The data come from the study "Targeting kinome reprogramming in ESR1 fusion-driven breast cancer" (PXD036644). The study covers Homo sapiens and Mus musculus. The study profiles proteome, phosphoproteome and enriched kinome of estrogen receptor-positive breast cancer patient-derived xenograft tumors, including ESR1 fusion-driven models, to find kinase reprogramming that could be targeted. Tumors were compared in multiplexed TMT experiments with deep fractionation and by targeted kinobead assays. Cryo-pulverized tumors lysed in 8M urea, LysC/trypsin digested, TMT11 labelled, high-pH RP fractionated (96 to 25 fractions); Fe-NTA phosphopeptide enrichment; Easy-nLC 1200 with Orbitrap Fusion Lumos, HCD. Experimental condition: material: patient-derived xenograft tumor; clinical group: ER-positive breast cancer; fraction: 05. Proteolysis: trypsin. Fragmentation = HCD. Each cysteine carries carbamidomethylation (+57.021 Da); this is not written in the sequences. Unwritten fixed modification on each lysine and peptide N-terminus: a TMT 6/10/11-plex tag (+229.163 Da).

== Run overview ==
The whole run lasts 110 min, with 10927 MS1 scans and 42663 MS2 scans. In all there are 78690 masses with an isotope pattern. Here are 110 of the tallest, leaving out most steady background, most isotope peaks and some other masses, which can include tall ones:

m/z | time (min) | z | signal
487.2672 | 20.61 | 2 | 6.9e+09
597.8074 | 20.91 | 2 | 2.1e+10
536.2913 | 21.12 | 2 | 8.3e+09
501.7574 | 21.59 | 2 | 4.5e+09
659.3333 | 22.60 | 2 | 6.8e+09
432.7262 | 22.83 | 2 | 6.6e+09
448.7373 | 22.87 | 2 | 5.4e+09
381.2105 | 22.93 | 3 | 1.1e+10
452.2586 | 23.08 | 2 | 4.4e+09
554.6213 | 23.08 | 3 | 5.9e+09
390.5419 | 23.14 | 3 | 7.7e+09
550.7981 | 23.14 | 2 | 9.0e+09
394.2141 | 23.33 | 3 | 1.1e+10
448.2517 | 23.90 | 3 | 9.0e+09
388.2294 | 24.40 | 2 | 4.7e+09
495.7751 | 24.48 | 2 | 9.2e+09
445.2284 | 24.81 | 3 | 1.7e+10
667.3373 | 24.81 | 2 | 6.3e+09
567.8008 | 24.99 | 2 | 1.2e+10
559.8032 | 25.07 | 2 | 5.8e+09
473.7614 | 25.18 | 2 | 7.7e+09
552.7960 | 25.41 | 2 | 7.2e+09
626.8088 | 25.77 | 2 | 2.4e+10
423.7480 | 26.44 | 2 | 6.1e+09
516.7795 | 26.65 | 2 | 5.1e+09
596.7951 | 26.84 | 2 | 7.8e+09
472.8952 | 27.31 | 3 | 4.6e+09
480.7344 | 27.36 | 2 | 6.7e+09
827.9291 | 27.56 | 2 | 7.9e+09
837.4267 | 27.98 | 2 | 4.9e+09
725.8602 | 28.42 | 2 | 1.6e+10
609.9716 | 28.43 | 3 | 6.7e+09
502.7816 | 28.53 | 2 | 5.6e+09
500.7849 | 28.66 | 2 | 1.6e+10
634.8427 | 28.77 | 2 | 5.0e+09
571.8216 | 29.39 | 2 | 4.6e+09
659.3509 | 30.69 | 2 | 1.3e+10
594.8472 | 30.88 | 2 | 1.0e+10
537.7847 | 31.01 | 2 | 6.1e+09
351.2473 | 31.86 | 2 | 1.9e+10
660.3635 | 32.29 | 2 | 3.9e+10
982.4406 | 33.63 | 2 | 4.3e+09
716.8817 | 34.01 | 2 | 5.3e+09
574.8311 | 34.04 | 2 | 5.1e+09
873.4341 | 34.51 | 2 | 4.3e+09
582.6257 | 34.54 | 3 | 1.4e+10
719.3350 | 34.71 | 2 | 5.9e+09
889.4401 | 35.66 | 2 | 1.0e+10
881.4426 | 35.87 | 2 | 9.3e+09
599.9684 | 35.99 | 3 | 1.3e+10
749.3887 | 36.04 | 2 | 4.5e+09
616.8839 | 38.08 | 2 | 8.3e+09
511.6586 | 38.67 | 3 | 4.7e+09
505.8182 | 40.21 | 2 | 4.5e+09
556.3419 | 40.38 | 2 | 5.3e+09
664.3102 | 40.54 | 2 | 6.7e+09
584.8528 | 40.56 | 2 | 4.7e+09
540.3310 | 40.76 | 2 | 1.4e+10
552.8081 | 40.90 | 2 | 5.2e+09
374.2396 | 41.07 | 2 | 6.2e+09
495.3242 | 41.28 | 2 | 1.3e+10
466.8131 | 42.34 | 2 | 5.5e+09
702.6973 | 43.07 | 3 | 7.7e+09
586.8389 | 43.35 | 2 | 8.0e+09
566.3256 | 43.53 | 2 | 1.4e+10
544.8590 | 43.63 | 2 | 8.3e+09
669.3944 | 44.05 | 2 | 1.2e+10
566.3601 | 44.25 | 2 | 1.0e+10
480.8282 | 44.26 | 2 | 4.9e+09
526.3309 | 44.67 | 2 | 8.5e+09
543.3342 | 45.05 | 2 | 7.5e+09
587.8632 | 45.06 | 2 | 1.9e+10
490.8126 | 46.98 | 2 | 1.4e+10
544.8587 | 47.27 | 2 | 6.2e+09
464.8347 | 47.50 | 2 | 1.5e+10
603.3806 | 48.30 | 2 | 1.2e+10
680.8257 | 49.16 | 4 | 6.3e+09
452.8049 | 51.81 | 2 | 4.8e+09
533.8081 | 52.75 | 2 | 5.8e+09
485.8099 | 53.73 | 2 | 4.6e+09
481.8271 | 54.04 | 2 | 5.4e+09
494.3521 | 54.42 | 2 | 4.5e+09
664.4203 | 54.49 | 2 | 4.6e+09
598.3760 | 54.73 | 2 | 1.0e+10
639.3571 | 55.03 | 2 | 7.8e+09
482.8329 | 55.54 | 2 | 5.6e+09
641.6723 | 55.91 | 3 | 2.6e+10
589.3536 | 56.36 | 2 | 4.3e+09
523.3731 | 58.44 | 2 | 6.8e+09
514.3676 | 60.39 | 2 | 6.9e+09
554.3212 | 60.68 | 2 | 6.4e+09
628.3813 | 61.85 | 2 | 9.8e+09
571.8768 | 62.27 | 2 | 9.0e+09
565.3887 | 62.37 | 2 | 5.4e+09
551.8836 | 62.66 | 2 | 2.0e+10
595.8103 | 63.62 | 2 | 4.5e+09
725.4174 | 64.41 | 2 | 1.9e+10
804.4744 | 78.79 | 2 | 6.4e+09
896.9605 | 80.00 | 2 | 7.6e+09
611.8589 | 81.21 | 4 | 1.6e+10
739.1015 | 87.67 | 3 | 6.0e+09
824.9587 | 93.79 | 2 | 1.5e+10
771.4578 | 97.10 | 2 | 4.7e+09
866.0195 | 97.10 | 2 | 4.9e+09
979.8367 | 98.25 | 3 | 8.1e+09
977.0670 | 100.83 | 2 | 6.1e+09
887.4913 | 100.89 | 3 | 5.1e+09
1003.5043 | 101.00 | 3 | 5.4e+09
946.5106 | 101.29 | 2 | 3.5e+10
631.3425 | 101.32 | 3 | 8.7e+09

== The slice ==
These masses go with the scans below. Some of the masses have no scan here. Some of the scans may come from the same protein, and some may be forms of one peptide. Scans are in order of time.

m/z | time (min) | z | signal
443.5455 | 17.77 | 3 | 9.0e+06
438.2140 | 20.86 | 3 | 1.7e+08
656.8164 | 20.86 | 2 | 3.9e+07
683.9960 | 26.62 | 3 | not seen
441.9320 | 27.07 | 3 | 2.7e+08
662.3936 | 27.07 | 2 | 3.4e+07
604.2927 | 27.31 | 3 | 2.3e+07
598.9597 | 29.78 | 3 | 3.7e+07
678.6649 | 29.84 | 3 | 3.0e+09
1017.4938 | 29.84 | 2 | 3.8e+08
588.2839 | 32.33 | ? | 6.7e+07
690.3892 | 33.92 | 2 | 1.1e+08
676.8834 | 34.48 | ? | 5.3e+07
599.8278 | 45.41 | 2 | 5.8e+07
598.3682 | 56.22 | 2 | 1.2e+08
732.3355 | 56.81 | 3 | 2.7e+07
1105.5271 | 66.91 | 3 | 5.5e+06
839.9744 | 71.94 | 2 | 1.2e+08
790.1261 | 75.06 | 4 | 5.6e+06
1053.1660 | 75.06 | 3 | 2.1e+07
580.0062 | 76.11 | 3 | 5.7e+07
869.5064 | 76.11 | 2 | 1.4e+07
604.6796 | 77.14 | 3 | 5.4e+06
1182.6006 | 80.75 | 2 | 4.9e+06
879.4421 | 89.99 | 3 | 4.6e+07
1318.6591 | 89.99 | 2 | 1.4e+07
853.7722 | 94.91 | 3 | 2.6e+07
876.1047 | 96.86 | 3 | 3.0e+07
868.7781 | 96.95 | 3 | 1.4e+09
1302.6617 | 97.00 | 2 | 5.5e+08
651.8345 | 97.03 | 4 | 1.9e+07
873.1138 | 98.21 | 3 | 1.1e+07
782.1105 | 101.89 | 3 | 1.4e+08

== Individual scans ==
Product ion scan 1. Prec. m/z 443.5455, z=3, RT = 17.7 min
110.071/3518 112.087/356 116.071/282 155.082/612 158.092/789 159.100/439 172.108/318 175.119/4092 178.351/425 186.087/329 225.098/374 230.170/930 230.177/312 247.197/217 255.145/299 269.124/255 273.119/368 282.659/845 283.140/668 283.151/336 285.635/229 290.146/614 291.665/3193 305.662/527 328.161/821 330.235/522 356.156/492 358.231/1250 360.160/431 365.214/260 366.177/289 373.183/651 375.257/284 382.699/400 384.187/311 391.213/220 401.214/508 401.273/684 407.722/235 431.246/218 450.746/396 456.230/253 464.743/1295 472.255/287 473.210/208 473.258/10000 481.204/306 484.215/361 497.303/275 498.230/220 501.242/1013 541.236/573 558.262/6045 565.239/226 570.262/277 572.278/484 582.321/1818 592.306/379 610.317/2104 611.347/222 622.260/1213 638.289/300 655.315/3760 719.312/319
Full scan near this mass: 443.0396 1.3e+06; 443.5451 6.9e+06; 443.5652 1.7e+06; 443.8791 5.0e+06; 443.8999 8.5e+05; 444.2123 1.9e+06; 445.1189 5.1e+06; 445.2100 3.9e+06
Call: QDHPGQM(ox)DR
Match probability: 0.99
Protein: E3 ubiquitin-protein ligase RNF213 (RNF213, Q63HN8)
Peak assignments:
imm H	110.071
imm R-NH3	112.087
PG internal	155.082
y_1-NH3	158.092
y_1	175.119
GQ internal	186.087
cleaved tag	230.170
y_2-NH3	273.119
PGQ internal	283.140
y_2	290.146
b_3++	305.662
y_6-CH4SO++	328.161
a_1	330.235
b_1	358.231
y_6++	360.160
y_3-CH4SO	373.183
b_5++	382.699
b_2-NH3	456.230
b_2	473.258
y_4-CH4SO	501.242
y_5-CH4SO	558.262
y_4	565.239
a_3	582.321
b_3-H2O	592.306
b_3	610.317
y_5	622.260
y_6-CH4SO	655.315
y_6	719.312

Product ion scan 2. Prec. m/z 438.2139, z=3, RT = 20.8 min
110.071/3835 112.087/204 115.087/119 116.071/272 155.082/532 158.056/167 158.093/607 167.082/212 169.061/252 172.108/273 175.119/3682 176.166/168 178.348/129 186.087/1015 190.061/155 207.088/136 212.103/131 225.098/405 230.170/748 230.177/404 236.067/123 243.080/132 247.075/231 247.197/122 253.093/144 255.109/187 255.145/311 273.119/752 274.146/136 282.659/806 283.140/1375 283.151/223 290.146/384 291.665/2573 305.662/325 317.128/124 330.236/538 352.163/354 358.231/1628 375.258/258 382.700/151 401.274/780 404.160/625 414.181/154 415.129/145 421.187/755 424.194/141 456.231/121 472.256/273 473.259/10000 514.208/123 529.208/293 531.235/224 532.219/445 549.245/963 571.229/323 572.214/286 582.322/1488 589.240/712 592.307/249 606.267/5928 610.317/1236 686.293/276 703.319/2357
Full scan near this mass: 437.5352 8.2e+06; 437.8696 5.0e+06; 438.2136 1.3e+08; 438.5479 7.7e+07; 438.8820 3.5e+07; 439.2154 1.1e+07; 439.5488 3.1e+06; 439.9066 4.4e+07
Relative to scan 1, the neutral mass is about 15.99 Da lighter. Recurring here: scan 1's b_1, b_2, b_3, b_3++, b_5++, y_1 and y_2. Moved by the same mass, divided by the ion's charge: that scan's y_4 to 549.245, y_5 to 606.267, y_6 to 703.319, y_6++ to 352.163.
Call: QDHPGQMDR
Match probability: 0.99
Protein: E3 ubiquitin-protein ligase RNF213 (RNF213, Q63HN8)
Peak assignments:
imm H	110.071
imm R-NH3	112.087
PG internal	155.082
y_1-NH3	158.093
y_1	175.119
GQ internal	186.087
DH-CO internal	225.098
cleaved tag	230.170
MD internal	247.075
DH internal	253.093
y_2-NH3	273.119
PGQ internal	283.140
y_2	290.146
b_3++	305.662
GQM internal	317.128
a_1	330.236
y_6++	352.163
b_1	358.231
b_5++	382.700
y_3-NH3	404.160
PGQM internal	414.181
y_3	421.187
b_2-NH3	456.231
b_2	473.259
PGQMD internal	529.208
y_4-H2O	531.235
y_4-NH3	532.219
y_4	549.245
a_3	582.322
y_5-NH3	589.240
b_3-H2O	592.307
y_5	606.267
b_3	610.317
y_6-NH3	686.293
y_6	703.319

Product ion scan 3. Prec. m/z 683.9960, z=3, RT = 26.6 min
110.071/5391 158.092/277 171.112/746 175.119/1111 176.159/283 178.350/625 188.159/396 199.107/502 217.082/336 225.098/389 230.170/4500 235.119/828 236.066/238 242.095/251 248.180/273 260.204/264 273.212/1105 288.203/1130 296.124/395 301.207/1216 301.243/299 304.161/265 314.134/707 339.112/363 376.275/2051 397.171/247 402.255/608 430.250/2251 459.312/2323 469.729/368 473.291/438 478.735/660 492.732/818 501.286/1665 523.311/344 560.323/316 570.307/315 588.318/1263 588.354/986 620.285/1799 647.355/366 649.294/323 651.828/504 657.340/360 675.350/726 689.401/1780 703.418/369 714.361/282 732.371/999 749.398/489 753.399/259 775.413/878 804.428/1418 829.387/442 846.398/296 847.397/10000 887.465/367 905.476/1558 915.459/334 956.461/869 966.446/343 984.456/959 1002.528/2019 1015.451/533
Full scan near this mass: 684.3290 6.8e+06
Call: AEASSGDHPTDTEM(ox)K
Match probability: 0.99
Protein: Peptidyl-prolyl cis-trans isomerase FKBP4 (FKBP4, Q02790)
Peak assignments:
imm H	110.071
PT-CO internal	171.112
PT internal	199.107
TD internal	217.082
cleaved tag	230.170
HP internal	235.119
a_1	273.212
PTD-H2O internal	296.124
b_1	301.207
PTD internal	314.134
y_1	376.275
a_2	402.255
b_2	430.250
y_2-CH4SO	459.312
a_3	473.291
b_8++	492.732
b_3	501.286
y_2	523.311
a_4	560.323
b_4-H2O	570.307
b_4	588.318
y_3-CH4SO	588.354
a_5	647.355
b_11++	649.294
b_5-H2O	657.340
b_5	675.350
y_4-CH4SO	689.401
b_6-H2O	714.361
b_6	732.371
y_4	753.399
y_5-CH4SO	804.428
b_7-H2O	829.387
b_7	847.397
y_6-CH4SO	905.476
a_8	956.461
b_8-H2O	966.446
b_8	984.456
y_7-CH4SO	1002.528

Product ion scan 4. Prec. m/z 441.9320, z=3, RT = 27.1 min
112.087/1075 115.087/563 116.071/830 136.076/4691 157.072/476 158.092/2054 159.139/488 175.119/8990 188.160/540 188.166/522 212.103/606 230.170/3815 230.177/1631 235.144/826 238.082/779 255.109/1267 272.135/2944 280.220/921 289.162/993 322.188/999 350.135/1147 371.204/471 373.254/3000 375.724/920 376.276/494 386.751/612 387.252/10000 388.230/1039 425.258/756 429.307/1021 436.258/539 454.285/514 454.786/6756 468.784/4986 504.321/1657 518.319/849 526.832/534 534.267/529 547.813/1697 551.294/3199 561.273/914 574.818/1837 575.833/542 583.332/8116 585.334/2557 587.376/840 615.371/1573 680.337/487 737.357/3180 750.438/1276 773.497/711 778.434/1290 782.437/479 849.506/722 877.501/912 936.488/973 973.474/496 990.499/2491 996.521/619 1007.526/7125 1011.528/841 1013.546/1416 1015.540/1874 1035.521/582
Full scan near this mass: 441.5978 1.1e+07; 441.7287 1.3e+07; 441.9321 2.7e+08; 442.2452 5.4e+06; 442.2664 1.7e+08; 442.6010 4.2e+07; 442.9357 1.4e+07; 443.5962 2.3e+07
Call: KGEYVNR
Match probability: 0.99
Protein: E3 ubiquitin-protein ligase RNF213 (RNF213, Q63HN8)
Peak assignments:
imm R-NH3	112.087
imm Y	136.076
y_1-NH3	158.092
y_1	175.119
cleaved tag	230.170
y_2-NH3	272.135
y_2	289.162
GEY internal	350.135
y_3-NH3	371.204
b_3++	387.252
y_3	388.230
precursor-NH3+++	436.258
b_4++	468.784
b_5++	518.319
y_4-NH3	534.267
y_4	551.294
y_5	680.337
y_6	737.357
b_3	773.497

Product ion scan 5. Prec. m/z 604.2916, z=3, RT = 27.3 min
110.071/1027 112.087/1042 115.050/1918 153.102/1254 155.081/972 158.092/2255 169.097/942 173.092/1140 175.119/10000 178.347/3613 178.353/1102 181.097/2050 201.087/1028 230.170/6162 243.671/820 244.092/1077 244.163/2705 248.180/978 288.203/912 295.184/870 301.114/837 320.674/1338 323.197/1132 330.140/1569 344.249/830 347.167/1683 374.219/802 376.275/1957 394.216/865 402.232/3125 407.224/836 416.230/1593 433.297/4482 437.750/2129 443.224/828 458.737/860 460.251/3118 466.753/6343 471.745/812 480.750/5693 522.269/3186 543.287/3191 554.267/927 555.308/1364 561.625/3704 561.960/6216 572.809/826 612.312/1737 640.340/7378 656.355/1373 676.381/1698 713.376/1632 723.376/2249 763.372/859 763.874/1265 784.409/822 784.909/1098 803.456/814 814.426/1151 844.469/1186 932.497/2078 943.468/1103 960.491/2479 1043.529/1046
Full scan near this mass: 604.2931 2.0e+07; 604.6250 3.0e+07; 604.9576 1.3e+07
Call: REGTGTEM(ox)PM(ox)IGDR
Match probability: 0.90
Protein: Peptidyl-prolyl cis-trans isomerase FKBP4 (FKBP4, Q02790)
Peak assignments:
imm R-NH3	112.087
y_1-NH3	158.092
y_1	175.119
cleaved tag	230.170
y_3-NH3	330.140
y_3	347.167
b_6-H2O++	407.224
b_6++	416.230
y_4-NH3	443.224
y_4	460.251
b_7-H2O++	471.745
b_7++	480.750
y_5-CH4SO	543.287
b_8++	554.267
b_3-NH3	555.308
y_6-CH4SO	640.340
b_4-NH3	656.355
b_5-NH3	713.376
b_6-NH3	814.426
a_7	932.497
b_7-NH3	943.468
b_7	960.491
b_8-CH4SO	1043.529

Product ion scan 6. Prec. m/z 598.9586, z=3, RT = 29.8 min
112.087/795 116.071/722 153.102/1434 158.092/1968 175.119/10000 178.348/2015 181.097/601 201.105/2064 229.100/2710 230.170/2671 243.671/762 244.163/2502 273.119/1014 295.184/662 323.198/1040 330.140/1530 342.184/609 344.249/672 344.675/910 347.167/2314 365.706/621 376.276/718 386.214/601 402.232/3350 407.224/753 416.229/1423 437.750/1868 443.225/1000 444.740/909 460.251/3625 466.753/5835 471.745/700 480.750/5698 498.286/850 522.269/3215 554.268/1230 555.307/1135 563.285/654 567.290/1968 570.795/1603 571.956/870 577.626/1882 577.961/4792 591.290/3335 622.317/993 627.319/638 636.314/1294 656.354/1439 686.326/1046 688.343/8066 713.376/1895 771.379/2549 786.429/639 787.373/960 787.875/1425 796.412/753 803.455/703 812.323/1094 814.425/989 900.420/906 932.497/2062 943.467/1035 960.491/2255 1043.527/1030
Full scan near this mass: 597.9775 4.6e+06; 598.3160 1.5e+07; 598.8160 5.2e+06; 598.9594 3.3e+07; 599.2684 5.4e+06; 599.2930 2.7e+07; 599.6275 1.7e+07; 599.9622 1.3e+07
Against scan 5, this peptide measures about 16.00 Da lighter. Recurring here: that scan's b_6++, b_7, b_7++, b_8++, y_1, y_3 and y_4.
Call: REGTGTEM(ox)PMIGDR
Match probability: 0.99
Protein: Peptidyl-prolyl cis-trans isomerase FKBP4 (FKBP4, Q02790)
Peak assignments:
imm R-NH3	112.087
y_1-NH3	158.092
y_1	175.119
PM-CO internal	201.105
PM internal	229.100
cleaved tag	230.170
y_2-NH3	273.119
y_3-NH3	330.140
PMI internal	342.184
y_6++	344.675
y_3	347.167
b_5++	365.706
b_6-H2O++	407.224
b_6++	416.229
y_4-NH3	443.225
y_4	460.251
b_7-H2O++	471.745
b_7++	480.750
b_2-NH3	498.286
b_8++	554.268
b_3-NH3	555.307
precursor-CH4SO+++	577.626
y_5	591.290
b_4-NH3	656.354
y_6	688.343
b_5-NH3	713.376
y_7-CH4SO	771.379
b_6-NH3	814.425
y_8-CH4SO	900.420
a_7	932.497
b_7-NH3	943.467
b_7	960.491
b_8-CH4SO	1043.527

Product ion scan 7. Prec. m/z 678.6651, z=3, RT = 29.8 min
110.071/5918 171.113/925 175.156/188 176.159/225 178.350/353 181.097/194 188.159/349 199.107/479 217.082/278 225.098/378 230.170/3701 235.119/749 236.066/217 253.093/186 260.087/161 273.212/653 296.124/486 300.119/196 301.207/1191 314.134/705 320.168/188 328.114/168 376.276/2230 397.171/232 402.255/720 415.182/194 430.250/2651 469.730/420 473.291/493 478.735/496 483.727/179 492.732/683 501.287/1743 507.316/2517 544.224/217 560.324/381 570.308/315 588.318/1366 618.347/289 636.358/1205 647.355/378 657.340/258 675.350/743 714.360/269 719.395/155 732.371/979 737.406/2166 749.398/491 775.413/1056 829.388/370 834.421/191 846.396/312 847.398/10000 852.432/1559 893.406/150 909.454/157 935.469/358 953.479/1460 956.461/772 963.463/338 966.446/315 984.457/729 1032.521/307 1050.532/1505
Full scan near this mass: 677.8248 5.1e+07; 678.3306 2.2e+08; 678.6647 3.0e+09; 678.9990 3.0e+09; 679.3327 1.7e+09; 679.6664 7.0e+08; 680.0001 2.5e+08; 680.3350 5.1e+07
Compared with scan 3, the neutral mass is about 15.99 Da lighter. Recurring here: that scan's b_3, b_4, b_5, b_6, b_7, b_8, b_8++ and y_1. Moved by the same mass: that scan's y_2 to 507.316, y_4 to 737.406.
Call: AEASSGDHPTDTEMK
Match probability: 0.99
Protein: Peptidyl-prolyl cis-trans isomerase FKBP4 (FKBP4, Q02790)
Peak assignments:
imm H	110.071
PT-CO internal	171.113
PT-H2O internal	181.097
PT internal	199.107
TD internal	217.082
DH-CO internal	225.098
cleaved tag	230.170
HP internal	235.119
DH internal	253.093
SGD internal	260.087
a_1	273.212
PTD-H2O internal	296.124
b_1	301.207
PTD internal	314.134
y_1	376.276
a_2	402.255
PTDT internal	415.182
b_2	430.250
a_3	473.291
b_8-H2O++	483.727
b_8++	492.732
b_3	501.287
y_2	507.316
PTDTE internal	544.224
a_4	560.324
b_4-H2O	570.308
b_4	588.318
y_3-H2O	618.347
y_3	636.358
a_5	647.355
b_5-H2O	657.340
b_5	675.350
b_6-H2O	714.360
y_4-H2O	719.395
b_6	732.371
y_4	737.406
b_7-H2O	829.388
y_5-H2O	834.421
b_7	847.398
y_5	852.432
y_6-H2O	935.469
y_6	953.479
a_8	956.461
b_8-H2O	966.446
b_8	984.457
y_7-H2O	1032.521
y_7	1050.532

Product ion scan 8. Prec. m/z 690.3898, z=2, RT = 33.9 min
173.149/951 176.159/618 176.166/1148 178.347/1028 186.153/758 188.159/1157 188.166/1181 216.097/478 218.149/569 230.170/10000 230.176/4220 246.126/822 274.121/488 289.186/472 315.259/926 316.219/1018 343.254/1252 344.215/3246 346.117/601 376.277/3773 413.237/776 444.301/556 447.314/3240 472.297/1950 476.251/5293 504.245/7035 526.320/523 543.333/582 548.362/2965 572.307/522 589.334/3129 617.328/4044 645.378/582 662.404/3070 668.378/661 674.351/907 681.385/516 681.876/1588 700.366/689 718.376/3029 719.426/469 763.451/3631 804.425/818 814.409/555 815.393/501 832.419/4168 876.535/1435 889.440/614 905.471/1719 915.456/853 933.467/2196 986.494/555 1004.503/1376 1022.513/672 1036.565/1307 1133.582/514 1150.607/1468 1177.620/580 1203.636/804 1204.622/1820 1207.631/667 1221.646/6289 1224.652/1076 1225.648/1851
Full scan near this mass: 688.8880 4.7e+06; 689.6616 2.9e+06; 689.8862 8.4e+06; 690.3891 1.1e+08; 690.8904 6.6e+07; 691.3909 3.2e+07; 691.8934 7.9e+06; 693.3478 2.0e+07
Call: NCLTNTAK
Match probability: 0.99
Protein: E3 ubiquitin-protein ligase RNF213 (RNF213, Q63HN8)
Peak assignments:
TN internal	216.097
cleaved tag	230.170
CL-CO internal	246.126
CL internal	274.121
a_1	316.219
b_1	344.215
y_1	376.277
y_2	447.314
a_2	476.251
b_2	504.245
y_3	548.362
a_3	589.334
b_3	617.328
y_4-NH3	645.378
y_4	662.404
precursor-H2O++	681.385
precursor-NH3++	681.876
b_4-H2O	700.366
b_4	718.376
y_5	763.451
a_5	804.425
b_5-H2O	814.409
b_5-NH3	815.393
b_5	832.419
y_6	876.535
a_6	905.471
b_6-H2O	915.456
b_6	933.467
b_7-H2O	986.494
b_7	1004.503
y_7	1036.565

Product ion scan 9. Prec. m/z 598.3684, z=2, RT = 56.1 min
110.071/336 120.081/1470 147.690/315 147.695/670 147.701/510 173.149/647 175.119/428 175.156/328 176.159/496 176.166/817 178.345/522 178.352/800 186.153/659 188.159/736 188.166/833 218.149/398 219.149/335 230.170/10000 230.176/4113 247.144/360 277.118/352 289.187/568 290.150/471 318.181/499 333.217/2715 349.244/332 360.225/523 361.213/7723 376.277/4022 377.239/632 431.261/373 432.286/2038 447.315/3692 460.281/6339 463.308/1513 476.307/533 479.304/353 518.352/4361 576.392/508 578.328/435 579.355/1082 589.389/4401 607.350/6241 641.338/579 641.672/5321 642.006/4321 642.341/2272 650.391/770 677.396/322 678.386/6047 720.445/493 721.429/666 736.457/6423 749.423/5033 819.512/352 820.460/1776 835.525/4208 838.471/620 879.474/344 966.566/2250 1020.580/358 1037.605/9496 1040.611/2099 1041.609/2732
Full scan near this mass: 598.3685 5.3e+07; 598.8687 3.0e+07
Call: MVFAAAK
Match probability: 0.99
Protein: E3 ubiquitin-protein ligase RNF213 (RNF213, Q63HN8)
Peak assignments:
imm F	120.081
VF-CO internal	219.149
cleaved tag	230.170
VF internal	247.144
FAA internal	290.150
VFA internal	318.181
a_1	333.217
b_1	361.213
y_1	376.277
a_2	432.286
y_2	447.315
b_2	460.281
y_3	518.352
a_3	579.355
y_4	589.389
b_3	607.350
a_4	650.391
b_4	678.386
a_5	721.429
y_5	736.457
b_5	749.423
b_6	820.460
y_6	835.525

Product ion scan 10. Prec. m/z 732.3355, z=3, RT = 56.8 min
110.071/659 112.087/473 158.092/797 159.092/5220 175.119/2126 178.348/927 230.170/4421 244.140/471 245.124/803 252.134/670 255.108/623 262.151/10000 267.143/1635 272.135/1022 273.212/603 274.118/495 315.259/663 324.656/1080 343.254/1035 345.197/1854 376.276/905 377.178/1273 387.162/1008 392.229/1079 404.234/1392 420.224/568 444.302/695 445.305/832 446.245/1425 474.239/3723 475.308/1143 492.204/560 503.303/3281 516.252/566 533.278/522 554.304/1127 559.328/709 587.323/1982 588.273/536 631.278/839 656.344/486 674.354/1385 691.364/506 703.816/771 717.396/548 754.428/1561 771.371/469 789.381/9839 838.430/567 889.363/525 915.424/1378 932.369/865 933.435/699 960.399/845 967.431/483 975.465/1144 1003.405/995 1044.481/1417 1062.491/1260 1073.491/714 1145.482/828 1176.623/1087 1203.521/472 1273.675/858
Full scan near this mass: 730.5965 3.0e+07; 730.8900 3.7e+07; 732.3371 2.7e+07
Call: DELSDWSLAGEDDRDSR
Match probability: 0.99
Protein: RNA-binding protein FXR1 (FXR1, P51114)
Peak assignments:
imm R-NH3	112.087
y_1-NH3	158.092
imm W	159.092
y_1	175.119
cleaved tag	230.170
y_2-H2O	244.140
y_2-NH3	245.124
y_2	262.151
y_4++	267.143
DR internal	272.135
WS internal	274.118
y_5++	324.656
b_1	345.197
y_3	377.178
DDR internal	387.162
a_2	446.245
b_2	474.239
y_4-NH3	516.252
y_4	533.278
a_3	559.328
b_3	587.323
y_5-NH3	631.278
b_4-H2O	656.344
b_4	674.354
y_12++	703.816
b_5-H2O	771.371
b_5	789.381
y_8-NH3	932.369
b_15++	967.431
b_6	975.465
y_9-NH3	1003.405
b_7-H2O	1044.481
b_7	1062.491
y_11-NH3	1203.521
Probable co-eluting peptide: SSVPPGPAPPLQFHPQGPR (3+), giving b_2 404.234, b_3 503.303, y_5 554.304, y_6 691.364, b_6 754.428, y_7 838.430, y_10 1176.623, y_11 1273.675

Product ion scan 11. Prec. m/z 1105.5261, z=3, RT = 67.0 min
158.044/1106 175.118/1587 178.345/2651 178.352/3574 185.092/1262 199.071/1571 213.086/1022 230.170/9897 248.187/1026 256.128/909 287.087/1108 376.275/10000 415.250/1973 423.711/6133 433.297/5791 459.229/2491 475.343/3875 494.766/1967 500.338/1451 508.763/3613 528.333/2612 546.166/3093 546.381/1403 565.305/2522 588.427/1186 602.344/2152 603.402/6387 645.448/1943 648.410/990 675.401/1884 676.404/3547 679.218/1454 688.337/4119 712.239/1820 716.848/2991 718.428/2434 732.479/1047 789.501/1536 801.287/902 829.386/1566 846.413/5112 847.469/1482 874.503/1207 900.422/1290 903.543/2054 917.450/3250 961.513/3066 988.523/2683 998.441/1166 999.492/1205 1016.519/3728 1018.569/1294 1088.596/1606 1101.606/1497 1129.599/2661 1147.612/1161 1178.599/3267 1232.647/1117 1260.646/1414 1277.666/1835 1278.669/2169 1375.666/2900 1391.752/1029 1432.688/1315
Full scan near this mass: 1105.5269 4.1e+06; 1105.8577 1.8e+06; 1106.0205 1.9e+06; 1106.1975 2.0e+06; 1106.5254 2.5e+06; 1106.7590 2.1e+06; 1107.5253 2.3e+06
Call: RTDEDAVLMDGMTESDTASVNEN(deam)GLGK
Match probability: 0.99
Protein: a variant or close relative of RNA-binding protein FXR1 (FXR1, P51114)
Peak assignments:
cleaved tag	230.170
y_1	376.275
b_5++	423.711
y_2	433.297
b_6++	459.229
b_7++	508.763
y_3	546.381
b_8++	565.305
b_3	602.344
y_4	603.402
b_10++	688.337
b_11++	716.848
y_5	718.428
b_5-NH3	829.386
b_5	846.413
y_6	847.469
b_6-NH3	900.422
b_6	917.450
y_7	961.513
a_7	988.523
b_16++	998.441
b_7-NH3	999.492
b_7	1016.519
a_8	1101.606
b_8	1129.599
y_9	1147.612
a_9	1232.647
b_9	1260.646
b_10	1375.666
b_11	1432.688

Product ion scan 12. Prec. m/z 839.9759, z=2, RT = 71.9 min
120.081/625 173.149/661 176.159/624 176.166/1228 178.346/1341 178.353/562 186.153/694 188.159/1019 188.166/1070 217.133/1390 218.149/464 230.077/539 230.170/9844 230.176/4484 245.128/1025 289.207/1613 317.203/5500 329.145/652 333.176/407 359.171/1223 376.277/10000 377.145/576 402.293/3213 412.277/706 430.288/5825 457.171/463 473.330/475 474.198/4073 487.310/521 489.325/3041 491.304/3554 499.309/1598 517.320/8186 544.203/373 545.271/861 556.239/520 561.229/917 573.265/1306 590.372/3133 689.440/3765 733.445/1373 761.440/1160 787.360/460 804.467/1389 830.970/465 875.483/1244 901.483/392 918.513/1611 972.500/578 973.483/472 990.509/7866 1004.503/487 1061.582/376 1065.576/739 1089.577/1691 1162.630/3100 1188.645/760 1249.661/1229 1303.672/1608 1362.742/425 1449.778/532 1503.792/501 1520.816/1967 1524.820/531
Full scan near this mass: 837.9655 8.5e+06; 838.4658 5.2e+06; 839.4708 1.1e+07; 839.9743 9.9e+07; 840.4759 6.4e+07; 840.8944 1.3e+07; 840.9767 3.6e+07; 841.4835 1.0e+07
Call: SLSPFNDVVDK
Match probability: 0.99
Protein: E3 ubiquitin-protein ligase RNF213 (RNF213, Q63HN8)
Peak assignments:
imm F	120.081
PF-CO internal	217.133
ND internal	230.077
cleaved tag	230.170
PF internal	245.128
a_1	289.207
b_1	317.203
NDV internal	329.145
PFN internal	359.171
y_1	376.277
FND internal	377.145
a_2	402.293
b_2-H2O	412.277
b_2	430.288
PFND internal	474.198
a_3	489.325
y_2	491.304
b_3-H2O	499.309
b_3	517.320
PFNDV internal	573.265
y_3	590.372
y_4	689.440
a_5	733.445
b_5	761.440
y_5	804.467
precursor-H2O++	830.970
b_6	875.483
y_6-NH3	901.483
y_6	918.513
b_7-H2O	972.500
b_7-NH3	973.483
b_7	990.509
a_8	1061.582
y_7	1065.576
b_8	1089.577
y_8	1162.630
b_9	1188.645
y_9	1249.661
b_10	1303.672
y_10	1362.742

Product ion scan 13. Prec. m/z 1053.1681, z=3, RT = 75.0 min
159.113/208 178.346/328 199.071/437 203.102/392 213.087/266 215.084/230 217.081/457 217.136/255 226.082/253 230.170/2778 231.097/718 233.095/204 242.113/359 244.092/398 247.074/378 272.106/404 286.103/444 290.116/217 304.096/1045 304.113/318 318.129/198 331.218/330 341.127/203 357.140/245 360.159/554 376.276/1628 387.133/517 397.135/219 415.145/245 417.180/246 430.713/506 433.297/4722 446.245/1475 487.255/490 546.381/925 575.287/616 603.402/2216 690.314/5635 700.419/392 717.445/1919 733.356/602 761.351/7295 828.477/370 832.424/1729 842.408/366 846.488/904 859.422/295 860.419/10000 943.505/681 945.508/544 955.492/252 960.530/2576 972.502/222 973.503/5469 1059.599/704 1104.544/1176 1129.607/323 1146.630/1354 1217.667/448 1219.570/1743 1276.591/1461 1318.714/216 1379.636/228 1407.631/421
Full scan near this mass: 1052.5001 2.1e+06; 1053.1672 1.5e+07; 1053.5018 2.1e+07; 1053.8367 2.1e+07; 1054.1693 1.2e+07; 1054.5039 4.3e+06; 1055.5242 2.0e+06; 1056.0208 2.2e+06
Against scan 11, the neutral mass is about 157.07 Da lighter. Recurring here: scan 11's y_1, y_2, y_3 and y_4.
Call: TDEDAVLMDGMTESDTASVNENGLGK
Match probability: 0.99
Protein: a variant or close relative of RNA-binding protein FXR1 (FXR1, P51114)
Peak assignments:
ES-H2O internal	199.071
TE-CO internal	203.102
TE-H2O internal	213.087
MT-H2O internal	215.084
ES internal	217.081
NE-H2O internal	226.082
cleaved tag	230.170
TE internal	231.097
MT internal	233.095
NE internal	244.092
MD internal	247.074
GMT-H2O internal	272.106
SDT-H2O internal	286.103
GMT internal	290.116
MDG internal	304.096
SDT internal	304.113
TES internal	318.129
b_1	331.218
LMD internal	360.159
y_1	376.276
LMDG internal	417.180
y_2	433.297
b_2	446.245
y_3	546.381
b_3	575.287
y_4	603.402
b_4	690.314
y_5-NH3	700.419
y_5	717.445
a_5	733.356
b_5	761.351
y_6-H2O	828.477
a_6	832.424
b_6-H2O	842.408
y_6	846.488
b_6	860.419
y_7-NH3	943.505
a_7	945.508
b_7-H2O	955.492
y_7	960.530
b_7	973.503
y_8	1059.599
b_8	1104.544
y_9-NH3	1129.607
y_9	1146.630
y_10	1217.667
b_9	1219.570
b_10	1276.591
y_11	1318.714
a_11	1379.636
b_11	1407.631

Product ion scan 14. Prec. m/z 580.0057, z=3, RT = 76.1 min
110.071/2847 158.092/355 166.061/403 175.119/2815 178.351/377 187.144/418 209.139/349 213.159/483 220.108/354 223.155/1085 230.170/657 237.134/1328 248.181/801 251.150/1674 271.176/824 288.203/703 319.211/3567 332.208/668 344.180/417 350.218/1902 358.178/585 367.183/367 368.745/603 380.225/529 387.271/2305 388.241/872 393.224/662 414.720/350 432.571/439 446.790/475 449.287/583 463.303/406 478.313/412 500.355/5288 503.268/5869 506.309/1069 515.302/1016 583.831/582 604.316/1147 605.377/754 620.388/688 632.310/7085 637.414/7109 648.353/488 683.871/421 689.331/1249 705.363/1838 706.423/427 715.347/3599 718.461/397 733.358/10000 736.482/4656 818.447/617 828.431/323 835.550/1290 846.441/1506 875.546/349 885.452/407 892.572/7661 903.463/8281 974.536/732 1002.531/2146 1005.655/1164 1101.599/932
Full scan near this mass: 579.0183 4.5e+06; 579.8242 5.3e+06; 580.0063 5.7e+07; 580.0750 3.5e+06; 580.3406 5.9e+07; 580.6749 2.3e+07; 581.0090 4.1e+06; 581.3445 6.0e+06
Call: SADETIGVVHLVLR
Match probability: 0.99
Protein: E3 ubiquitin-protein ligase RNF213 (RNF213, Q63HN8)
Peak assignments:
imm H	110.071
y_1-NH3	158.092
y_1	175.119
VH-CO internal	209.139
LV internal	213.159
HL-CO internal	223.155
cleaved tag	230.170
VH internal	237.134
HL internal	251.150
y_2-NH3	271.176
y_2	288.203
y_5++	319.211
ETI internal	344.180
VHL internal	350.218
y_6++	368.745
y_3	387.271
b_2	388.241
GVVH internal	393.224
y_8++	446.790
VVHL internal	449.287
HLVL internal	463.303
y_4	500.355
b_3	503.268
a_4	604.316
y_5-NH3	620.388
b_4	632.310
y_5	637.414
a_5	705.363
b_5-H2O	715.347
b_5	733.358
y_6	736.482
a_6	818.447
b_6-H2O	828.431
y_7	835.550
b_6	846.441
y_8-NH3	875.546
b_7-H2O	885.452
y_8	892.572
b_7	903.463
a_8	974.536
b_8	1002.531
y_9	1005.655
b_9	1101.599

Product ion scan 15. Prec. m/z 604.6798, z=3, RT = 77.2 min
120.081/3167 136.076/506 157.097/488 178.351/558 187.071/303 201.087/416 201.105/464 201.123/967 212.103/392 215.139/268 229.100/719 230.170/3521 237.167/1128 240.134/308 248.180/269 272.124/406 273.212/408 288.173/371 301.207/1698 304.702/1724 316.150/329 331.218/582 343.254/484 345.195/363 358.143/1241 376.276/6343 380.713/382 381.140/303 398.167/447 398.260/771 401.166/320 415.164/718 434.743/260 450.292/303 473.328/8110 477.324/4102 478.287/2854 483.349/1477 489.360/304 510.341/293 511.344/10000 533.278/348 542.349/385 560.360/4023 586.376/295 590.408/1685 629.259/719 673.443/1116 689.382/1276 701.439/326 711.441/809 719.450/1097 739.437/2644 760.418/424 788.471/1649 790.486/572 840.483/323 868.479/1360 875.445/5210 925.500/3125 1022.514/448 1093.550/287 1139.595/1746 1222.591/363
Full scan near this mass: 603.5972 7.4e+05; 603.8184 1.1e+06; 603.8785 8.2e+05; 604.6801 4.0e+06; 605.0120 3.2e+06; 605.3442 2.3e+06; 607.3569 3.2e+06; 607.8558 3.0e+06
Call: APLPMEGVDISPK
Match probability: 0.99
Protein: Peptidyl-prolyl cis-trans isomerase FKBP4 (FKBP4, Q02790)
Peak assignments:
GV internal	157.097
EG internal	187.071
PM-CO internal	201.105
IS internal	201.123
PM internal	229.100
cleaved tag	230.170
y_2++	237.167
GVD internal	272.124
a_1	273.212
b_1	301.207
DIS internal	316.150
PME internal	358.143
y_1	376.276
b_2	398.260
EGVD internal	401.166
PMEG internal	415.164
y_2	473.328
a_3	483.349
b_3	511.344
y_3-H2O	542.349
y_3	560.360
PMEGVD internal	629.259
y_4	673.443
a_5	711.441
b_5	739.437
y_5	788.471
a_6	840.483
b_6	868.479
b_7	925.500
b_9	1139.595

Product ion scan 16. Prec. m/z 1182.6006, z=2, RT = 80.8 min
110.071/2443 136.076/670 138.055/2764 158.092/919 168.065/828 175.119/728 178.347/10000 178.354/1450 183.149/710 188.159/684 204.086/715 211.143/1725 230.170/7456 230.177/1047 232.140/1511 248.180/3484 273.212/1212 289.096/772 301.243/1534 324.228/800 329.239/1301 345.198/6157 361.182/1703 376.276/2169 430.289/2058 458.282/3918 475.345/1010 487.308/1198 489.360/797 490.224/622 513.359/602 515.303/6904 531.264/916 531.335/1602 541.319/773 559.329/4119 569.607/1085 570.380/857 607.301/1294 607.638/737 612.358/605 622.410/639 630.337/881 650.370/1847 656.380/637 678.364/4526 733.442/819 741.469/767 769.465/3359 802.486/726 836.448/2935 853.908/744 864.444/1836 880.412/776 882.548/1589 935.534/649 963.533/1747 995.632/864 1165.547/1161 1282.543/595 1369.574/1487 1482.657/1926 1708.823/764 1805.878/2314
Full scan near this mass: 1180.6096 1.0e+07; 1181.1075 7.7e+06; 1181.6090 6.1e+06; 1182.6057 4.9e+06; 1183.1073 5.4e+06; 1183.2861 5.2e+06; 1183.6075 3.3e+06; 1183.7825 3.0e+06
Call: DLTPLILSNCQYQVEEGR
Match probability: 0.99
Protein: E3 ubiquitin-protein ligase RNF213 (RNF213, Q63HN8)
Peak assignments:
imm Y	136.076
y_1-NH3	158.092
y_1	175.119
cleaved tag	230.170
y_2	232.140
PLI internal	324.228
b_1	345.198
y_3	361.182
a_2	430.289
b_2	458.282
y_4	490.224
a_3	531.335
b_3-H2O	541.319
b_3	559.329
b_4	656.380
a_5	741.469
b_5	769.465
y_7	880.412
b_6	882.548
b_7	995.632
y_10	1282.543
y_11	1369.574
y_12	1482.657
y_14	1708.823
y_15	1805.878

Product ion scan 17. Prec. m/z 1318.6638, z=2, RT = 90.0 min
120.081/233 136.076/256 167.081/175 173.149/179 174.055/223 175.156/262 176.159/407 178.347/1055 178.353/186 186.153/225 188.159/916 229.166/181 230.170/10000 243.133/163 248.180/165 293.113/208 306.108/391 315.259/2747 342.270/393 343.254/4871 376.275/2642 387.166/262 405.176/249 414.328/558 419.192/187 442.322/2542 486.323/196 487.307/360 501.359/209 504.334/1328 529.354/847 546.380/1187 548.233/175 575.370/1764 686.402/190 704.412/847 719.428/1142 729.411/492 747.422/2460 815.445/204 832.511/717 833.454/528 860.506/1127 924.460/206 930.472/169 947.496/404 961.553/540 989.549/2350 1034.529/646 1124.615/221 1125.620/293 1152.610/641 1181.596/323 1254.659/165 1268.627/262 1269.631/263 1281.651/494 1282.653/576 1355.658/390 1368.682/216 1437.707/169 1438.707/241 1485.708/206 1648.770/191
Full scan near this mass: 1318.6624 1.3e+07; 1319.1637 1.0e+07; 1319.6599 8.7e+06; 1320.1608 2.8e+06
Call: IVSW(diox)LEYESSFSNEEAQK
Match probability: 0.90
Protein: Peptidyl-prolyl cis-trans isomerase FKBP4 (FKBP4, Q02790)
Peak assignments:
imm F	120.081
imm Y	136.076
cleaved tag	230.170
LE internal	243.133
EY internal	293.113
SW(diox) internal	306.108
a_1	315.259
b_1	343.254
y_1	376.275
VSW(diox)-H2O internal	387.166
VSW(diox) internal	405.176
a_2	414.328
SW(diox)L internal	419.192
b_2	442.322
y_2-H2O	486.323
y_2-NH3	487.307
a_3	501.359
y_2	504.334
b_3	529.354
SW(diox)LE internal	548.233
y_3	575.370
y_4-H2O	686.402
y_4	704.412
a_4	719.428
b_4-H2O	729.411
b_4	747.422
y_5-H2O	815.445
a_5	832.511
y_5	833.454
b_5	860.506
y_6-NH3	930.472
y_6	947.496
a_6	961.553
b_6	989.549
y_7	1034.529
a_7	1124.615
a_7 iso1	1125.620
b_7	1152.610
y_8	1181.596
y_9	1268.627
y_9 iso1	1269.631
b_8	1281.651
b_8 iso1	1282.653
y_10	1355.658
b_9	1368.682
b_10-H2O	1437.707
b_10-H2O iso1	1438.707

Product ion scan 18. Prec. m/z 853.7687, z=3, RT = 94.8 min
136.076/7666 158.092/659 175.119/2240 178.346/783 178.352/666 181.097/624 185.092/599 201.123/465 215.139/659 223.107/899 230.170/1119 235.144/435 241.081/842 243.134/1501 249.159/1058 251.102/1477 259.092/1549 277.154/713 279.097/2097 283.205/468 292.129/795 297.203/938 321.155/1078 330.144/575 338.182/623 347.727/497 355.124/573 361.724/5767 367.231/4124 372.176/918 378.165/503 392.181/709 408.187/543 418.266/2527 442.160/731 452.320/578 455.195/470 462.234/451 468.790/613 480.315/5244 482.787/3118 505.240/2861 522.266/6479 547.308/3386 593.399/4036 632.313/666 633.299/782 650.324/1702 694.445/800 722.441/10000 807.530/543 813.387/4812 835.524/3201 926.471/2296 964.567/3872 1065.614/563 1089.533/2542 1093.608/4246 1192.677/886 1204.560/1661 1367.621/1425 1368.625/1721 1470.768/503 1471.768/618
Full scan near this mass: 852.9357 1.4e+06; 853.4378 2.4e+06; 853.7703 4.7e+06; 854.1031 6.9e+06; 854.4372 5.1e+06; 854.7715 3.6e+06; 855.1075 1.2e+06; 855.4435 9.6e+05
Call: HILELEEVYDYLYQPSYR
Match probability: 0.99
Protein: E3 ubiquitin-protein ligase RNF213 (RNF213, Q63HN8)
Peak assignments:
imm Y	136.076
y_1-NH3	158.092
y_1	175.119
PS internal	185.092
LE-CO internal	215.139
SY-CO internal	223.107
cleaved tag	230.170
EE-H2O internal	241.081
LE internal	243.134
YL-CO internal	249.159
SY internal	251.102
EE internal	259.092
YL internal	277.154
YD internal	279.097
YQ internal	292.129
b_3++	297.203
y_2-NH3	321.155
y_2	338.182
b_4++	361.724
b_1	367.231
ELE internal	372.176
VYD internal	378.165
EVY internal	392.181
y_3-NH3	408.187
b_5++	418.266
YDY internal	442.160
a_2	452.320
b_2	480.315
b_6++	482.787
y_4-NH3	505.240
y_4	522.266
b_7++	547.308
b_3	593.399
y_5-H2O	632.313
y_5-NH3	633.299
y_5	650.324
a_4	694.445
b_4	722.441
a_5	807.530
y_6	813.387
b_5	835.524
y_7	926.471
b_6	964.567
a_7	1065.614
y_8	1089.533
b_7	1093.608
b_8	1192.677
y_9	1204.560
y_10	1367.621
y_10 iso1	1368.625
b_10	1470.768
b_10 iso1	1471.768

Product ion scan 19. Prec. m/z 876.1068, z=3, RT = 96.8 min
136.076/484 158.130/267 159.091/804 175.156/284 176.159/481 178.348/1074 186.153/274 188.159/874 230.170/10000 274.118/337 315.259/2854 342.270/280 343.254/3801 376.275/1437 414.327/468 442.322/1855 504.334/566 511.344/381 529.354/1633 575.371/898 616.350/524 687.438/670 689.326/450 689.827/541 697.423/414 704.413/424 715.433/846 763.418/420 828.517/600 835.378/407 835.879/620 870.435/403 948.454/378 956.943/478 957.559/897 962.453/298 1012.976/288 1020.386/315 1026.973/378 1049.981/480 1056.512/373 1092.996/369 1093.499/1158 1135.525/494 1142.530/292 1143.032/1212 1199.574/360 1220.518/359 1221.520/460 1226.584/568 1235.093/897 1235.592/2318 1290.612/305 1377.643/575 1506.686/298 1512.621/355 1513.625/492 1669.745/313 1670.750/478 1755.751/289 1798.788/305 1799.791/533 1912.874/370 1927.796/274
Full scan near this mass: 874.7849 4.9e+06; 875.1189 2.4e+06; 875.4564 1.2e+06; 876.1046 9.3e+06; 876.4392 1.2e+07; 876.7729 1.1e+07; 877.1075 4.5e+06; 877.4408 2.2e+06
Relative to scan 17, the neutral mass is about 10.01 Da lighter. Shared peaks include that scan's b_1, b_2, b_3, y_1, y_2, y_3 and y_4.
Call: IVSWLEYESSFSNEEAQK + a sodium ion in place of a proton (+21.982 Da) (site open)
Match probability: 0.90
Protein: Peptidyl-prolyl cis-trans isomerase FKBP4 (FKBP4, Q02790)
Peak assignments:
imm Y	136.076
imm W	159.091
cleaved tag	230.170
SW internal	274.118
a_1	315.259
b_1	343.254
y_1	376.275
a_2	414.327
b_2	442.322
y_2	504.334
b_3-H2O	511.344
b_3	529.354
y_3	575.371
a_4	687.438
y_10++	689.326
y_10++ iso1	689.827
b_4-H2O	697.423
y_4	704.413
b_4	715.433
b_5	828.517
y_12++	835.378
y_12++ iso1	835.879
precursor-NH3+++	870.435
b_6	957.559
y_7	1056.512
y_16++	1092.996
y_17++	1142.530
y_9	1290.612
y_10	1377.643
y_11	1506.686
y_12	1669.745
y_12 iso1	1670.750
y_13	1798.788
y_13 iso1	1799.791

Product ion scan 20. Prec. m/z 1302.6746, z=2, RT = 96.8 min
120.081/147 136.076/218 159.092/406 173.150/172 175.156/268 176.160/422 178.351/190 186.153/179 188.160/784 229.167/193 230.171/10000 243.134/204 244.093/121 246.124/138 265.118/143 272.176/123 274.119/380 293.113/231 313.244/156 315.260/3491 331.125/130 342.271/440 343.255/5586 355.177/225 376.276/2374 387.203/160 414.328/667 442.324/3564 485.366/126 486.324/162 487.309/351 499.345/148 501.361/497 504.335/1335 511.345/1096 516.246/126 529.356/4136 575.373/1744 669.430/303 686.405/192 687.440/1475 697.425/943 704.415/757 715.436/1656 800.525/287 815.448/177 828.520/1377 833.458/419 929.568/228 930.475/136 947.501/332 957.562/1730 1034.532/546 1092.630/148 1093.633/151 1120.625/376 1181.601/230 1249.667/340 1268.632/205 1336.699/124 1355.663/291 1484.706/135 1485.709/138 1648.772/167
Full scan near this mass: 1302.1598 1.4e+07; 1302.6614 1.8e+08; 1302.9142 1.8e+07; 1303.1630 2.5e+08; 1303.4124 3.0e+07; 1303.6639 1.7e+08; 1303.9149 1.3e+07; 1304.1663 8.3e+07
Against scan 19, the neutral mass is about 21.96 Da lighter. Recurring here: scan 19's b_3, b_4, b_5, b_6, y_1, y_2, y_3 and y_4. Shifted by that mass: scan 19's y_7 to 1034.532, y_9 to 1268.632, y_10 to 1355.663, y_11 to 1484.706.
Call: IVSWLEYESSFSNEEAQK
Match probability: 0.90
Protein: Peptidyl-prolyl cis-trans isomerase FKBP4 (FKBP4, Q02790)
Peak assignments:
imm F	120.081
imm Y	136.076
imm W	159.092
cleaved tag	230.171
LE internal	243.134
NE internal	244.093
SW-CO internal	246.124
EY-CO internal	265.118
SW internal	274.119
EY internal	293.113
a_1	315.260
SNE internal	331.125
b_1	343.255
y_1	376.276
SWL internal	387.203
a_2	414.328
b_2	442.324
y_2-H2O	486.324
y_2-NH3	487.309
a_3	501.361
y_2	504.335
b_3-H2O	511.345
SWLE internal	516.246
b_3	529.356
y_3	575.373
y_4-H2O	686.405
a_4	687.440
b_4-H2O	697.425
y_4	704.415
b_4	715.436
a_5	800.525
y_5-H2O	815.448
b_5	828.520
y_5	833.458
a_6	929.568
y_6-NH3	930.475
y_6	947.501
b_6	957.562
y_7	1034.532
a_7	1092.630
a_7 iso1	1093.633
b_7	1120.625
y_8	1181.601
b_8	1249.667
y_9	1268.632
b_9	1336.699
y_10	1355.663
y_11	1484.706
y_11 iso1	1485.709

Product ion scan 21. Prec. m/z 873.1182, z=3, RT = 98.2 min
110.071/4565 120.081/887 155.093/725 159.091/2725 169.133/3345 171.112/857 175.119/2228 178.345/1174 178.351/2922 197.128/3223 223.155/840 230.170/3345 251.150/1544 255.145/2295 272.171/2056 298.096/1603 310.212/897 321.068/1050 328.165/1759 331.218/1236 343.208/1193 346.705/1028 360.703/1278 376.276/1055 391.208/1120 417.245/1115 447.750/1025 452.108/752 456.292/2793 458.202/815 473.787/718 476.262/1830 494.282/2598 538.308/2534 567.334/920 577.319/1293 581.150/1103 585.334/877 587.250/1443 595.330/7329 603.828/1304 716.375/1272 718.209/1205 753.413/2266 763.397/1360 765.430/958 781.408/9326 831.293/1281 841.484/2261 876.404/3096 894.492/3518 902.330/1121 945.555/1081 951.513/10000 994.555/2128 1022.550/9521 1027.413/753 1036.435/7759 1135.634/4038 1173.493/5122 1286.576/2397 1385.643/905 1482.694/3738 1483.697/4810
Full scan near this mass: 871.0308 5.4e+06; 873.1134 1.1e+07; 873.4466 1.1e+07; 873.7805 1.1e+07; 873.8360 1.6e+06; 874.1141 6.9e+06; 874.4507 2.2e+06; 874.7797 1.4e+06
Call: TYTWLGALPVLHCCMELAPR
Match probability: 0.90
Protein: E3 ubiquitin-protein ligase RNF213 (RNF213, Q63HN8)
Peak assignments:
imm H	110.071
imm W	159.091
PV-CO internal	169.133
LG internal	171.112
y_1	175.119
PV internal	197.128
LH-CO internal	223.155
cleaved tag	230.170
LH internal	251.150
y_2-NH3	255.145
y_2	272.171
HC internal	298.096
LPV internal	310.212
CC internal	321.068
b_1	331.218
y_3	343.208
CCM internal	452.108
y_4	456.292
b_2	494.282
a_3	567.334
b_3-H2O	577.319
CCME internal	581.150
y_5	585.334
y_9++	587.250
b_3	595.330
y_6	716.375
a_4	753.413
b_4-H2O	763.397
b_4	781.408
y_7	876.404
b_5	894.492
b_6	951.513
a_7	994.555
b_7	1022.550
y_8	1036.435
b_8	1135.634
y_9	1173.493
y_10	1286.576
y_11	1385.643
y_12	1482.694
y_12 iso1	1483.697

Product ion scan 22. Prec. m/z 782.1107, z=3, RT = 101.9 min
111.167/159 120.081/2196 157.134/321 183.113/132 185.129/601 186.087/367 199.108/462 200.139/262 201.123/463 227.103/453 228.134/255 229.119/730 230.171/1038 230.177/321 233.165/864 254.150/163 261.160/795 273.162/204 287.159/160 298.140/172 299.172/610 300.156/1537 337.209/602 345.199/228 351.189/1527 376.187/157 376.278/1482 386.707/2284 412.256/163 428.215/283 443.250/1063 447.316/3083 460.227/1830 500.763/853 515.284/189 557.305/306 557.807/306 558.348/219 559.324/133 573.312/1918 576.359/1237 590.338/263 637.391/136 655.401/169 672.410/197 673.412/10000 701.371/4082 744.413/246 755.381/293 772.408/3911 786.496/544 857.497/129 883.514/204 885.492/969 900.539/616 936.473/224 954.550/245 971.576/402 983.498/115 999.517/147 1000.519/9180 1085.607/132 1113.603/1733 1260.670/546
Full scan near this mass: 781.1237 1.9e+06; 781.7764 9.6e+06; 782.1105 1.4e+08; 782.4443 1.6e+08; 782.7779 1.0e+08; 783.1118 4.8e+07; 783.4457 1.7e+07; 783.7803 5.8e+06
Call: DDIQALDIFLANLPEAK
Match probability: 0.99
Protein: E3 ubiquitin-protein ligase RNF213 (RNF213, Q63HN8)
Peak assignments:
imm F	120.081
AL-CO internal	157.134
AL internal	185.129
AN internal	186.087
PE-CO internal	199.108
NL-CO internal	200.139
DI-CO internal	201.123
PE internal	227.103
NL internal	228.134
DI internal	229.119
cleaved tag	230.171
IF-CO internal	233.165
IF internal	261.160
PEA internal	298.140
LAN internal	299.172
ALD internal	300.156
y_4++	337.209
b_1	345.199
DIF internal	376.187
y_1	376.278
LANL internal	412.256
DIQA internal	428.215
y_2	447.316
b_2	460.227
y_3-H2O	558.348
b_3	573.312
y_3	576.359
y_4-H2O	655.401
y_4	673.412
b_4	701.371
a_5	744.413
b_5-NH3	755.381
b_5	772.408
y_5	786.496
a_6	857.497
y_6-NH3	883.514
b_6	885.492
y_6	900.539
y_7-NH3	954.550
y_7	971.576
b_7-NH3	983.498
b_7	1000.519
a_8	1085.607
b_8	1113.603
b_9	1260.670

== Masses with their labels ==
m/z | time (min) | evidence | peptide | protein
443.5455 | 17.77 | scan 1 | QDHPGQM(ox)DR | RNF213
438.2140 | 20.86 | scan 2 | QDHPGQMDR | RNF213
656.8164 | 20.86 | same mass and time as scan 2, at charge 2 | QDHPGQMDR | RNF213
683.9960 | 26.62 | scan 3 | AEASSGDHPTDTEM(ox)K | FKBP4
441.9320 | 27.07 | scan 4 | KGEYVNR | RNF213
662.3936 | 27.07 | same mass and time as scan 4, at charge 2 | KGEYVNR | RNF213
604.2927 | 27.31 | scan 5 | REGTGTEM(ox)PM(ox)IGDR | FKBP4
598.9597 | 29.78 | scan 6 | REGTGTEM(ox)PMIGDR | FKBP4
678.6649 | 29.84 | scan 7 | AEASSGDHPTDTEMK | FKBP4
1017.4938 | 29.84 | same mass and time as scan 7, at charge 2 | AEASSGDHPTDTEMK | FKBP4
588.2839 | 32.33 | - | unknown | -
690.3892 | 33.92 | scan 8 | NCLTNTAK | RNF213
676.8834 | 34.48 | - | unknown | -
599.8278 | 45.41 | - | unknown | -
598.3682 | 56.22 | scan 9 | MVFAAAK | RNF213
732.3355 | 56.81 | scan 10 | DELSDWSLAGEDDRDSR | FXR1
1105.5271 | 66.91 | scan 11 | RTDEDAVLMDGMTESDTASVNEN(deam)GLGK | a variant or close relative of FXR1
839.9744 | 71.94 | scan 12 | SLSPFNDVVDK | RNF213
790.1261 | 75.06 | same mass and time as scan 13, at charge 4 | TDEDAVLMDGMTESDTASVNENGLGK | a variant or close relative of FXR1
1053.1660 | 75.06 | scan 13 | TDEDAVLMDGMTESDTASVNENGLGK | a variant or close relative of FXR1
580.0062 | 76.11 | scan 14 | SADETIGVVHLVLR | RNF213
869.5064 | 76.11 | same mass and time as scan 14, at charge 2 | SADETIGVVHLVLR | RNF213
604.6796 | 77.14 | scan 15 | APLPMEGVDISPK | FKBP4
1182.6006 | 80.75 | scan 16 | DLTPLILSNCQYQVEEGR | RNF213
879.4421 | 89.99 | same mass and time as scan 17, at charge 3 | IVSW(diox)LEYESSFSNEEAQK | FKBP4
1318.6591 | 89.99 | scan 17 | IVSW(diox)LEYESSFSNEEAQK | FKBP4
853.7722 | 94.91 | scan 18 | HILELEEVYDYLYQPSYR | RNF213
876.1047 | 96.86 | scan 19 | IVSWLEYESSFSNEEAQK, carrying a sodium ion in place of a proton (+21.982 Da) at an undetermined site | FKBP4
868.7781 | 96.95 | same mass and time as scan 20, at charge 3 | IVSWLEYESSFSNEEAQK | FKBP4
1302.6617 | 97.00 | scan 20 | IVSWLEYESSFSNEEAQK | FKBP4
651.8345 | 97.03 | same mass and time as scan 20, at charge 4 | IVSWLEYESSFSNEEAQK | FKBP4
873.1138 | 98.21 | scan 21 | TYTWLGALPVLHCCMELAPR | RNF213
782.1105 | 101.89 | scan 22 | DDIQALDIFLANLPEAK | RNF213

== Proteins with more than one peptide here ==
- Scans 1, 2, 4, 8, 9, 12, 14, 16, 18, 21 and 22: 10 peptides of E3 ubiquitin-protein ligase RNF213 (RNF213, Q63HN8). These scans cover residues 472-478, 688-707, 1267-1284, 2962-2968, 2991-3007, 3364-3371, 4116-4126, 4318-4326, 4634-4647 and 4928-4945 of its 5207 residues.
- Scans 3, 5, 6, 7, 15, 17, 19 and 20: 4 peptides of Peptidyl-prolyl cis-trans isomerase FKBP4 (FKBP4, Q02790). These scans cover residues 16-28, 39-52, 296-313 and 427-441 of its 459 residues.
- Scans 10, 11 and 13: 3 peptides of RNA-binding protein FXR1 (FXR1, P51114) or of its close relatives.